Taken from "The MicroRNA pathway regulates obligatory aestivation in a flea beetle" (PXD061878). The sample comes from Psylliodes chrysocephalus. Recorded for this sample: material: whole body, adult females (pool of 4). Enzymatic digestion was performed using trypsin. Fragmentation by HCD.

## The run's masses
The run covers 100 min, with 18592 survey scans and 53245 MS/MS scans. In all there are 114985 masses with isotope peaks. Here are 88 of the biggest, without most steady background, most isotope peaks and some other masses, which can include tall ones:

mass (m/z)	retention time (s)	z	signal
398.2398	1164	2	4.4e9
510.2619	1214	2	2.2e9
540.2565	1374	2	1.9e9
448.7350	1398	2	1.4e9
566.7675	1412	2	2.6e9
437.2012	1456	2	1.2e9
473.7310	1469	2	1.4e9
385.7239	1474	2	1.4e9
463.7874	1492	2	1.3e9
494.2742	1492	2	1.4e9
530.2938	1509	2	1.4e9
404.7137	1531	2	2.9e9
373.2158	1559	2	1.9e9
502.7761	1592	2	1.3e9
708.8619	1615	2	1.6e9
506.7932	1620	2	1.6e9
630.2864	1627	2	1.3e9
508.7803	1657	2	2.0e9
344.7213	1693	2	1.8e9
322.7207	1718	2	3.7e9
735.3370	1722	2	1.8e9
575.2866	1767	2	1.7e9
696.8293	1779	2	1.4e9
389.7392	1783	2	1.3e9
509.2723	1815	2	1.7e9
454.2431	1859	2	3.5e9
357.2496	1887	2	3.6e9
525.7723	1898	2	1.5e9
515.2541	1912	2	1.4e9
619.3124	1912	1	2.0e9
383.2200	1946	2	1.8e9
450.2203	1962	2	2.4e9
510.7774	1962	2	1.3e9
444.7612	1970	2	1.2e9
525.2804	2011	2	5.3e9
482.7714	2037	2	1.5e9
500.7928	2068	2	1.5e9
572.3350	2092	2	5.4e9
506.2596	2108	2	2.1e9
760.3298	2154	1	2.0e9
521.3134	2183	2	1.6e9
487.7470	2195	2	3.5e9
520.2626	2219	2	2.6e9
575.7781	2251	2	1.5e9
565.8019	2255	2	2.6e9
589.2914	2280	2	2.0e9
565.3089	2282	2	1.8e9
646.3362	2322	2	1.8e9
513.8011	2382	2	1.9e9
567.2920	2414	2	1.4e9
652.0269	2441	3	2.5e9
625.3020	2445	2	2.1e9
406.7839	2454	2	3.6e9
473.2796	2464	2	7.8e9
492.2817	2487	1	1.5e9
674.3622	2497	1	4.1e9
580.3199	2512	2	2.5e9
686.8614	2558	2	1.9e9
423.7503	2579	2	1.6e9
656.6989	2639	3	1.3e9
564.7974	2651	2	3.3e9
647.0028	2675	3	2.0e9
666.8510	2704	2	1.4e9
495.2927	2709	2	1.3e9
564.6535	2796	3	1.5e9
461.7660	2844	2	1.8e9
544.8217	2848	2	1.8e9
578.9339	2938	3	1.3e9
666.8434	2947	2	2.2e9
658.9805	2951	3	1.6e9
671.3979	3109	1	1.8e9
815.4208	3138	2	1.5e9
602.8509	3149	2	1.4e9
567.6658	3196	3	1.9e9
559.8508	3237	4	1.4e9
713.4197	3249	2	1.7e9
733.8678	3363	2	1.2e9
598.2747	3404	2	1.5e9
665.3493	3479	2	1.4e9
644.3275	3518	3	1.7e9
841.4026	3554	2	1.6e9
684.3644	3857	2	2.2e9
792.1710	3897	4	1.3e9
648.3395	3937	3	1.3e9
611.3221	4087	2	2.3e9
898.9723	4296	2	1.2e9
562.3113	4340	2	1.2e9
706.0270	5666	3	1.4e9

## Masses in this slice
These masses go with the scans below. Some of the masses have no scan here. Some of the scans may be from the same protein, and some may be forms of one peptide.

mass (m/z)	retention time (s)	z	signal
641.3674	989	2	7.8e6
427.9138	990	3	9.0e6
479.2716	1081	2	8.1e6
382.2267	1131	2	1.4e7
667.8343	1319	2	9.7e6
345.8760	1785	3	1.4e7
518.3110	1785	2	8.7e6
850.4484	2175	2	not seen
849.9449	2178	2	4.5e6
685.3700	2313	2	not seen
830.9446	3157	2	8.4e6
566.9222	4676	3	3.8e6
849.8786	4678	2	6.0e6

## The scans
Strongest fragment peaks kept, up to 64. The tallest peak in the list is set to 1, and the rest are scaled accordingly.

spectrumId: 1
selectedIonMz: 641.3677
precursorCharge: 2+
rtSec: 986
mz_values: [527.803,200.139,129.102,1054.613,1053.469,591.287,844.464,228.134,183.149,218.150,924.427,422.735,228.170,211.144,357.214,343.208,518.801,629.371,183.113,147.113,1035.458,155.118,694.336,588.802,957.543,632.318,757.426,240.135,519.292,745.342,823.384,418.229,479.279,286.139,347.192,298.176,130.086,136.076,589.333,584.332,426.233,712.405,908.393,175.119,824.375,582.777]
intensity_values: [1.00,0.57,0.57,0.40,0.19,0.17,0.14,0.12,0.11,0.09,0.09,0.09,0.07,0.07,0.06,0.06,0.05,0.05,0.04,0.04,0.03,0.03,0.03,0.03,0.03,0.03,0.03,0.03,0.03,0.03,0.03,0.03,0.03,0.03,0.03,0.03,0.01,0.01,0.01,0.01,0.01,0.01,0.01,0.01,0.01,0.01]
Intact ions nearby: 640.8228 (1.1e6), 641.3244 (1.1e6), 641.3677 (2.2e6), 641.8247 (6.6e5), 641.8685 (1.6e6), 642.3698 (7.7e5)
Top candidate: NIPISQTGKPAR [very high, 99%]
Annotated peaks: 175.119 y1; 183.149 internal-IP-CO; 200.139 a2; 211.144 internal-IP; 228.134 b2; 298.176 internal-PIS; 343.208 y3; 422.735 y8++; 426.233 internal-PISQ; 479.279 y9++; 518.801 b10++; 519.292 y10-NH3++; 527.803 y10++; 629.371 y6; 757.426 y7; 844.464 y8; 957.543 y9; 1054.613 y10
Further peaks fit a co-eluting peptide: VKETEEFAEAK, 2+, precursor 640.82. Ions: 147.113 y1; 218.150 y2; 228.170 b2; 347.192 y3; 357.214 b3; 418.229 y4; 694.336 y6; 823.384 y7; 924.427 y8; 1053.469 y9

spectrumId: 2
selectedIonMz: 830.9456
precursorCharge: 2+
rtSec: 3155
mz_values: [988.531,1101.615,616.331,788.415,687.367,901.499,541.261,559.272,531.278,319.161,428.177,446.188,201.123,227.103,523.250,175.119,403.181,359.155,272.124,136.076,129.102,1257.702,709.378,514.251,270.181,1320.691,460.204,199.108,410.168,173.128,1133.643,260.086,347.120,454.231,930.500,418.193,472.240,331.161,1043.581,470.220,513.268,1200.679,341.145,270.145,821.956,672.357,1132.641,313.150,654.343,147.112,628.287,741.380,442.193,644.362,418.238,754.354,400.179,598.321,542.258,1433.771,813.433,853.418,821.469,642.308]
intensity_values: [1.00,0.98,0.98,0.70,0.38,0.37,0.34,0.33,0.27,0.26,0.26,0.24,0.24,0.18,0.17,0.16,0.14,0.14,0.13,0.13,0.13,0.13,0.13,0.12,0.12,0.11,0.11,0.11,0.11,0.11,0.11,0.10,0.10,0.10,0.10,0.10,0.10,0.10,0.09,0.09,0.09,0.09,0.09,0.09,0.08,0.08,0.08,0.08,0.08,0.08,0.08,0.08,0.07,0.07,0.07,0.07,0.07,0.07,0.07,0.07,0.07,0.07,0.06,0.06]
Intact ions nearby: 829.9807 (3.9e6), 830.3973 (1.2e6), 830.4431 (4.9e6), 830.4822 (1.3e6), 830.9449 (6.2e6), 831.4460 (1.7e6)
Top candidate: LSSDGVLSITAPTVGDK isolated at M+1 [very high, 99%]
Annotated peaks: 129.102 y1-H2O; 147.112 y1; 173.128 a2; 199.108 internal-PT; 201.123 b2; 260.086 internal-SDG; 270.145 b3-H2O; 270.181 internal-GVL; 272.124 internal-DGV; 319.161 y3; 347.120 internal-SSDG; 359.155 internal-SDGV; 403.181 b4; 442.193 b5-H2O; 460.204 b5; 531.278 a6; 541.261 b6-H2O; 559.272 b6; 598.321 y6-H2O; 616.331 y6; 644.362 a7; 654.343 b7-H2O; 672.357 b7; 687.367 y7; 741.380 b8-H2O; 788.415 y8; 901.499 y9; 988.531 y10; 1101.615 y11; 1200.679 y12; 1257.702 y13

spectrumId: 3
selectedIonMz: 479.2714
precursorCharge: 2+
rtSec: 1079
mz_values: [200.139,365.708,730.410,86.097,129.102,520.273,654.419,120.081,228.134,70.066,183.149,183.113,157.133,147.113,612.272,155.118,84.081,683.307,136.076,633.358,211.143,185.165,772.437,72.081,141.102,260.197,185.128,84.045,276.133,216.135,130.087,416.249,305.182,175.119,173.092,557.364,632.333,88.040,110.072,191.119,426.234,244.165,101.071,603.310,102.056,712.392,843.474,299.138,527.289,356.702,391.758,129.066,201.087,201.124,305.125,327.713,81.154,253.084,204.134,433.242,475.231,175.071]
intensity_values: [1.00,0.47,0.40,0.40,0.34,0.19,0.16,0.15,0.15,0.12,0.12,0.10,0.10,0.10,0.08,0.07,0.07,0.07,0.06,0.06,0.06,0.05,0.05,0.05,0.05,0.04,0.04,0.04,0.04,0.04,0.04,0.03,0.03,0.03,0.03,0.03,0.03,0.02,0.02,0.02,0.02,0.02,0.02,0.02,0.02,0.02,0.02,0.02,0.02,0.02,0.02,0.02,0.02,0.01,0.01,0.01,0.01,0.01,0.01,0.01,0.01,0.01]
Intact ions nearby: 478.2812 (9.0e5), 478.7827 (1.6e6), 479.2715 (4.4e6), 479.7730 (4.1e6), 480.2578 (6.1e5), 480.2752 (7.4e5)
Compared with scan 1, the neutral mass is about 324.19 Da lighter. Recurring here: that scan's b2. Shifted by that mass: scan 1's y6 to 305.182 (y3 here), y7 to 433.242 (y4 here), y8 to 520.273 (y5 here), y9 to 633.358 (y6 here), y10 to 730.410 (y7 here).
Top candidate: NIPISQTGK [very high, 99%]
Annotated peaks: 70.066 immonium P; 84.045 immonium Q-NH3; 84.081 immonium K-NH3; 86.097 immonium L/I; 101.071 immonium Q; 129.102 y1-H2O; 130.087 y1-NH3; 147.113 y1; 183.113 internal-IS-H2O; 183.149 internal-IP-CO; 200.139 a2; 201.124 internal-IS; 204.134 y2; 211.143 internal-IP; 228.134 b2; 305.182 y3; 356.702 y7-H2O++; 365.708 y7++; 426.234 internal-PISQ; 433.242 y4; 520.273 y5; 633.358 y6; 730.410 y7

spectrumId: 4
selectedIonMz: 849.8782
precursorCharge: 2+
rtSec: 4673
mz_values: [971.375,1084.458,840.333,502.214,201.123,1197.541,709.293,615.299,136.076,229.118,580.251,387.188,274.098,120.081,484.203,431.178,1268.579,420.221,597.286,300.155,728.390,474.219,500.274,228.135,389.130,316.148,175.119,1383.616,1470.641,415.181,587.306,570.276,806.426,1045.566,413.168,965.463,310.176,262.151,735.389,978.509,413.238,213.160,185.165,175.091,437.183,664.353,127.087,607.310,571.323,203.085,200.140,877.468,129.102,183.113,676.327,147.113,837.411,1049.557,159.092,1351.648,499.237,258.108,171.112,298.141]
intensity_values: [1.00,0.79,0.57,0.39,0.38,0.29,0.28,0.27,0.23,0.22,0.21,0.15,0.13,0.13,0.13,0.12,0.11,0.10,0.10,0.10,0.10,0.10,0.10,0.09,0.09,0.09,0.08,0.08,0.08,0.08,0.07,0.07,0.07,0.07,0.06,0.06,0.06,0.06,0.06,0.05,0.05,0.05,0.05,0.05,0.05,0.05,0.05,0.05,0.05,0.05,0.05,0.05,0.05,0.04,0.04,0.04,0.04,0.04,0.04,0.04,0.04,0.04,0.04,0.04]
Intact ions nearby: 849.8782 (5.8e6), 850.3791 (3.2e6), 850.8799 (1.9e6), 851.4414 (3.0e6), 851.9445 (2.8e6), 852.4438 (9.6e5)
Top candidate: DLSDALLMMEC[+57.0215]GTSR [very high, 99%]
Annotated peaks: 175.119 y1; 201.123 a2; 229.118 b2; 262.151 y2; 298.141 b3-H2O; 300.155 internal-DAL; 316.148 b3; 387.188 internal-LSDA; 413.168 b4-H2O; 413.238 internal-DALL; 420.221 y4; 431.178 b4; 474.219 a5; 484.203 b5-H2O; 502.214 b5; 580.251 y5; 587.306 a6; 597.286 b6-H2O; 615.299 b6; 709.293 y6; 840.333 y7; 971.375 y8; 1084.458 y9; 1197.541 y10; 1268.579 y11; 1383.616 y12; 1470.641 y13

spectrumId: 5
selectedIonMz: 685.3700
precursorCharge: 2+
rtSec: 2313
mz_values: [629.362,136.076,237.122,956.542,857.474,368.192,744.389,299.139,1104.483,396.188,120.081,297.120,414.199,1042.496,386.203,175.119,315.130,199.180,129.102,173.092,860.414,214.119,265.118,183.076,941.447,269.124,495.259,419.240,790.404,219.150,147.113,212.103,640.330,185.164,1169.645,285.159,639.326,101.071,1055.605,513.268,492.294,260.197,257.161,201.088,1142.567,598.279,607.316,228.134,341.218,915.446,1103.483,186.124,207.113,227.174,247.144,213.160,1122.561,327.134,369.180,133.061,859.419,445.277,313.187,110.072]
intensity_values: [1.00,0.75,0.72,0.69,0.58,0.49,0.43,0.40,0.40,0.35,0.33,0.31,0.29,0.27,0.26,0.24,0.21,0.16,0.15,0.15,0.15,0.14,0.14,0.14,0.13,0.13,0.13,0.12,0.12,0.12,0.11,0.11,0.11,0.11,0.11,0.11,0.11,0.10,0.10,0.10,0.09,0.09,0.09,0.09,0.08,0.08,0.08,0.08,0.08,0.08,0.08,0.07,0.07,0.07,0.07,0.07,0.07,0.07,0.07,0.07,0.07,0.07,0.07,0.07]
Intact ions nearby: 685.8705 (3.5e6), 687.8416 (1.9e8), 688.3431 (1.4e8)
Top candidate: EAGGVVIDPSGGALK [very high, 99%]
Annotated peaks: 129.102 y1-H2O; 147.113 y1; 173.092 a2; 183.076 b2-H2O; 201.088 b2; 214.119 internal-GGV; 260.197 y2; 297.120 b4-H2O; 313.187 internal-GGVV; 315.130 b4; 386.203 a5; 396.188 b5-H2O; 414.199 b5; 445.277 y5; 495.259 b6-H2O; 513.268 b6; 629.362 y7; 744.389 y8; 857.474 y9; 956.542 y10; 1055.605 y11; 1169.645 y13

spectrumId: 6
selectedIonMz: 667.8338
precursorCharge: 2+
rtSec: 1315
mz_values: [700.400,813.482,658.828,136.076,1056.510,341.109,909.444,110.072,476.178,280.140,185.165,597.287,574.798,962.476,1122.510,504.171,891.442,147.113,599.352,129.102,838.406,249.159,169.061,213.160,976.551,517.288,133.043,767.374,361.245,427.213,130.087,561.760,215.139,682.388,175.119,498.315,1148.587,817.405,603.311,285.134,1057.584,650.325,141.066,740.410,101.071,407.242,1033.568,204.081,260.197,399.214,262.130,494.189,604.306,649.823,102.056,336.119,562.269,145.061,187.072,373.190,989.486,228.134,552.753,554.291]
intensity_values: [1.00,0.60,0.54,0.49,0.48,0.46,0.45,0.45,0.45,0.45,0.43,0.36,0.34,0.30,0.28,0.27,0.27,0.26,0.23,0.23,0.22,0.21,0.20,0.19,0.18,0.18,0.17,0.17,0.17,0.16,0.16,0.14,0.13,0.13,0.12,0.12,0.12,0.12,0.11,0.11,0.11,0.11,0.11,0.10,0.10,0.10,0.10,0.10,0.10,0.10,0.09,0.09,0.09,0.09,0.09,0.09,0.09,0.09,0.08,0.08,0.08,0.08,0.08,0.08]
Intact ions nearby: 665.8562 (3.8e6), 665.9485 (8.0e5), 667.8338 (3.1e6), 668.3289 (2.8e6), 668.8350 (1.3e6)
Top candidate: VLC[+57.0215]ASSQELAEK [high, 90%]
Annotated peaks: 101.071 immonium Q; 102.056 immonium E; 129.102 y1-H2O; 130.087 y1-NH3; 133.043 immonium C(cam); 147.113 y1; 185.165 a2; 213.160 b2; 373.190 b3; 552.753 y10-H2O++; 561.760 y10++; 658.828 parent-H2O++; 891.442 y8; 962.476 y9; 1122.510 y10
Further peaks fit a co-eluting peptide: AAHFAAYAEAASR, 2+, precursor 668.33. Ions: 175.119 y1; 280.140 b3; 604.306 y6; 838.406 y8; 909.444 y9; 1056.510 y10

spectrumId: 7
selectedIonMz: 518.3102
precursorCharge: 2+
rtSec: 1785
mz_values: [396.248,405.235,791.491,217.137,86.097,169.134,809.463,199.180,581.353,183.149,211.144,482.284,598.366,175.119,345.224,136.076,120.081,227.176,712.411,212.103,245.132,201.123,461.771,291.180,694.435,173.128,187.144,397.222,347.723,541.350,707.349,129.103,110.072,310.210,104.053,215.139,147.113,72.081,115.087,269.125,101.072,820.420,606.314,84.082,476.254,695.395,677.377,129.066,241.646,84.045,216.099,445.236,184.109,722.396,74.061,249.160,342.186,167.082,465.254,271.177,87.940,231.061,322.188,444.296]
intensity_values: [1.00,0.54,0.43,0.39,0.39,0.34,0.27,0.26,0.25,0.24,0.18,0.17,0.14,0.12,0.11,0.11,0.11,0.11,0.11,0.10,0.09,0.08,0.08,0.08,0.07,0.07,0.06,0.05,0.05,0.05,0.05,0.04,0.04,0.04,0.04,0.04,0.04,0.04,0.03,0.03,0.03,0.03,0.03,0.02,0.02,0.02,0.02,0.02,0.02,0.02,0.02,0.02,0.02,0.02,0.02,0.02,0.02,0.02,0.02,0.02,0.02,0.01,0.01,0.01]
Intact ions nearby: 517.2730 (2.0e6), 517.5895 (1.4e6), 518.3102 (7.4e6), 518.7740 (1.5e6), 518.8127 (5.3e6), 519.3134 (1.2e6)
Top candidate: LMPIVHGLR [very high, 99%]
Annotated peaks: 72.081 immonium V; 86.097 immonium L/I; 104.053 immonium M; 110.072 immonium H; 175.119 y1; 183.149 internal-PI-CO; 211.144 internal-PI; 217.137 a2; 241.646 y4++; 245.132 b2; 271.177 y2-NH3; 291.180 y5++; 310.210 internal-PIV; 342.186 b3; 345.224 y3; 347.723 y6++; 396.248 y7++; 461.771 y8++; 465.254 y4-NH3; 482.284 y4; 581.353 y5; 694.435 y6; 791.491 y7

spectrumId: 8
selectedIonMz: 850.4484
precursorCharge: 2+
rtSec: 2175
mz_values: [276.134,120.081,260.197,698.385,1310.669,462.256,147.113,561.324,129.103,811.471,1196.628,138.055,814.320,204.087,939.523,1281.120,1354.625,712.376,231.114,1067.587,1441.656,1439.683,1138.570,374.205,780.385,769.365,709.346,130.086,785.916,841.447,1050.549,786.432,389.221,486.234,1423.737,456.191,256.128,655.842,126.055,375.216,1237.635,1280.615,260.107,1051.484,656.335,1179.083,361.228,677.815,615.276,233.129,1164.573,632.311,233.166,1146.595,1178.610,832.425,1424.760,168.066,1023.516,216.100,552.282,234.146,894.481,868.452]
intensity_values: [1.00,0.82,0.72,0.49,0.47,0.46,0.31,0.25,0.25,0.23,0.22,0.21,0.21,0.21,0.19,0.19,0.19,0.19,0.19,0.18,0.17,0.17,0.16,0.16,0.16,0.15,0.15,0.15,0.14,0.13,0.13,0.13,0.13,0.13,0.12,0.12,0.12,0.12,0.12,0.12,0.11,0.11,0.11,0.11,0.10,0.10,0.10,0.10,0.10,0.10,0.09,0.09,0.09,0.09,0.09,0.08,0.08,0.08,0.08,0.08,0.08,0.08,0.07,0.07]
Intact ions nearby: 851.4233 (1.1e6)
Top candidate: GAFLNEQQIHVSDIK isolated at M+1 [very high, 99%]
Annotated peaks: 120.081 immonium F; 129.103 y1-H2O; 130.086 y1-NH3; 147.113 y1; 260.197 y2; 276.134 b3; 389.221 b4; 462.256 y4; 486.234 b5-NH3; 561.324 y5; 615.276 b6-NH3; 632.311 b6; 655.842 y11++; 698.385 y6; 712.376 y12++; 785.916 y13++; 811.471 y7; 939.523 y8; 1050.549 y9-NH3; 1067.587 y9; 1138.570 b10; 1178.610 y10-H2O; 1196.628 y10; 1237.635 b11; 1310.669 y11; 1439.683 b13

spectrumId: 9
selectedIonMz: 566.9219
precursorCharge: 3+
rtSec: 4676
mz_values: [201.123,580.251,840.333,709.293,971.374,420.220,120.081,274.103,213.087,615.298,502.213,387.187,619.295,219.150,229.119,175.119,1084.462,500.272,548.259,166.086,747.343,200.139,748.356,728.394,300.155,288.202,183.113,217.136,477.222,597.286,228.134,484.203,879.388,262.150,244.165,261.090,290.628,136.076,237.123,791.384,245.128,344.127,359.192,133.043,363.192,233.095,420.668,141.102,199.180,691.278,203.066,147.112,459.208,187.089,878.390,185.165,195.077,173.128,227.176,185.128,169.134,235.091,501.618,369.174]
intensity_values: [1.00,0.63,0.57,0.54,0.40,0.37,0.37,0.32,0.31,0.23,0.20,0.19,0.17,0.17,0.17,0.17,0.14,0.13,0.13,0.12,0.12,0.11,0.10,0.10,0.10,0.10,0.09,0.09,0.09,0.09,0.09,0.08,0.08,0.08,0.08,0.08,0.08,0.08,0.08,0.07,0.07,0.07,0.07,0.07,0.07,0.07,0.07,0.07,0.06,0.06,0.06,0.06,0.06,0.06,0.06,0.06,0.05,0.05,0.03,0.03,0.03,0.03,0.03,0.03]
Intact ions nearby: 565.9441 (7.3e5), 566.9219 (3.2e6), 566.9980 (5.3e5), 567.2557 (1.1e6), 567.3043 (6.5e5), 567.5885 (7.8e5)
The same neutral mass as scan 4, in a different charge state and at about the same time. The peaks in common include scan 4's y1, y2, y4, y5, y6, y7, y8 and y9.
Top candidate: DLSDALLMMEC[+57.0215]GTSR [very high, 98%]
Annotated peaks: 133.043 immonium C(cam); 175.119 y1; 185.128 internal-AL; 199.180 internal-LL-CO; 201.123 a2; 203.066 internal-SD; 227.176 internal-LL; 229.119 b2; 233.095 internal-ME-CO; 261.090 internal-ME; 262.150 y2; 274.103 internal-SDA; 290.628 y5++; 300.155 internal-DAL; 387.187 internal-LSDA; 420.220 y4; 420.668 y7++; 484.203 b5-H2O; 502.213 b5; 580.251 y5; 597.286 b6-H2O; 615.298 b6; 691.278 y6-H2O; 709.293 y6; 840.333 y7; 971.374 y8; 1084.462 y9

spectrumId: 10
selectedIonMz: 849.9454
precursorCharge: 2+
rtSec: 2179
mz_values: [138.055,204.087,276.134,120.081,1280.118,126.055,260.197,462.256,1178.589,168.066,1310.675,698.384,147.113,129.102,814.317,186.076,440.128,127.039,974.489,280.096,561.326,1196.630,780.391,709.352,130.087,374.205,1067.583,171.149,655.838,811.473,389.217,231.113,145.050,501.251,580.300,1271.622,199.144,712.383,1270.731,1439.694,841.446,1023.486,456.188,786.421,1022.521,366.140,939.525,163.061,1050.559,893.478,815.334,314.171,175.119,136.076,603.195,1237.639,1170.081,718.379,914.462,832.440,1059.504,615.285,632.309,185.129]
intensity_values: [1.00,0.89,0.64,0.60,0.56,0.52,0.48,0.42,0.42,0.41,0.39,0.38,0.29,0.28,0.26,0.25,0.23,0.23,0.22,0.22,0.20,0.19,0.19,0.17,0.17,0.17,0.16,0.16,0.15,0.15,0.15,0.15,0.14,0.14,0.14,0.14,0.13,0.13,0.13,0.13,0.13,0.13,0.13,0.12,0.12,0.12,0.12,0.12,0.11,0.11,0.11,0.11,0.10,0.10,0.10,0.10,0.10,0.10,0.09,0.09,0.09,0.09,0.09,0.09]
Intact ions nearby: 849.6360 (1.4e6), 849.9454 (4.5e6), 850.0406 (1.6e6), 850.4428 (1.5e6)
Top candidate: GAFLNEQQIHVSDIK [very high, 99%]
Annotated peaks: 120.081 immonium F; 129.102 y1-H2O; 130.087 y1-NH3; 147.113 y1; 260.197 y2; 276.134 b3; 389.217 b4; 462.256 y4; 561.326 y5; 615.285 b6-NH3; 632.309 b6; 655.838 y11++; 698.384 y6; 712.383 y12++; 811.473 y7; 939.525 y8; 1050.559 y9-NH3; 1067.583 y9; 1196.630 y10; 1237.639 b11; 1310.675 y11; 1439.694 b13

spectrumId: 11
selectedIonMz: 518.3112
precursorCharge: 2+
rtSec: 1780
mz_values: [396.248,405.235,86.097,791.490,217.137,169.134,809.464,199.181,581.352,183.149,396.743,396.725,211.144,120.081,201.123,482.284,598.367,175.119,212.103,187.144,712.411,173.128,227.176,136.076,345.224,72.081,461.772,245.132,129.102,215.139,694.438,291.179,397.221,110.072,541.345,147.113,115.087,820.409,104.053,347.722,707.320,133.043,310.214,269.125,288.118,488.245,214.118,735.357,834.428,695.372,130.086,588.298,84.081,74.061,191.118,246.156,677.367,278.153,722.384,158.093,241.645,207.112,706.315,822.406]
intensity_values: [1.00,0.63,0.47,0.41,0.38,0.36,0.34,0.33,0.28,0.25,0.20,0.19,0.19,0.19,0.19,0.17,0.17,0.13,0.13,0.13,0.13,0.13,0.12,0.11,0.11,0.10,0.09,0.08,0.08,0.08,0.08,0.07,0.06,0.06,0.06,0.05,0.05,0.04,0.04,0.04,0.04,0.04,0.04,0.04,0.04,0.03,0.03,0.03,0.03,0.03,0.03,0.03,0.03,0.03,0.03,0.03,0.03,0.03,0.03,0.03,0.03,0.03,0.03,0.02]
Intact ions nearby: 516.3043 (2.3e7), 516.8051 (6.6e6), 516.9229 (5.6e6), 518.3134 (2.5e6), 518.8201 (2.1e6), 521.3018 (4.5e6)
Same precursor as scan 7 and at about the same time. Recurring here: that scan's y4++, y5, y5++, y6, y6++, y7, y7++ and y8++.
Top candidate: LMPIVHGLR [very high, 99%]
Annotated peaks: 72.081 immonium V; 86.097 immonium L/I; 104.053 immonium M; 110.072 immonium H; 158.093 y1-NH3; 175.119 y1; 183.149 internal-PI-CO; 211.144 internal-PI; 217.137 a2; 241.645 y4++; 245.132 b2; 291.179 y5++; 310.214 internal-PIV; 345.224 y3; 347.722 y6++; 396.248 y7++; 461.772 y8++; 482.284 y4; 581.352 y5; 694.438 y6; 791.490 y7

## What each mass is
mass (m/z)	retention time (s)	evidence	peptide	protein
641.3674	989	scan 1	NIPISQTGKPAR	SHSP domain-containing protein (A0A9P0GBV1)
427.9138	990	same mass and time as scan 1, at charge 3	NIPISQTGKPAR	SHSP domain-containing protein (A0A9P0GBV1)
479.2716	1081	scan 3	NIPISQTGK	SHSP domain-containing protein (A0A9P0GBV1)
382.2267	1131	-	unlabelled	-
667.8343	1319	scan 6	VLC[+57.0215]ASSQELAEK	Inositol-1-monophosphatase (A0A9P0CXH8)
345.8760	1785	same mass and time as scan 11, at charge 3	LMPIVHGLR	Inositol-1-monophosphatase (A0A9P0CXH8)
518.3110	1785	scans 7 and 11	LMPIVHGLR	Inositol-1-monophosphatase (A0A9P0CXH8)
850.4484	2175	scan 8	GAFLNEQQIHVSDIK isolated at M+1	Inositol-1-monophosphatase (A0A9P0CXH8)
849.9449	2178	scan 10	GAFLNEQQIHVSDIK	Inositol-1-monophosphatase (A0A9P0CXH8)
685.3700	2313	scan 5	EAGGVVIDPSGGALK	Inositol-1-monophosphatase (A0A9P0CXH8)
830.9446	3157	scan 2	LSSDGVLSITAPTVGDK isolated at M+1	SHSP domain-containing protein (A0A9P0GBV1)
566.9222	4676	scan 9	DLSDALLMMEC[+57.0215]GTSR	Inositol-1-monophosphatase (A0A9P0CXH8)
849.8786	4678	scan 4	DLSDALLMMEC[+57.0215]GTSR	Inositol-1-monophosphatase (A0A9P0CXH8)

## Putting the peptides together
- Scans 1, 2 and 3: 3 peptides of SHSP domain-containing protein (PSYICH_LOCUS5132, A0A9P0GBV1). These scans cover residues 132-148 and 152-163 of its 178 residues.
- Scans 4, 5, 6, 7, 8, 9, 10 and 11: 5 peptides of Inositol-1-monophosphatase (PSYICH_LOCUS8652, A0A9P0CXH8). These scans cover residues 142-171, 186-194, 233-247 and 253-264 of its 278 residues.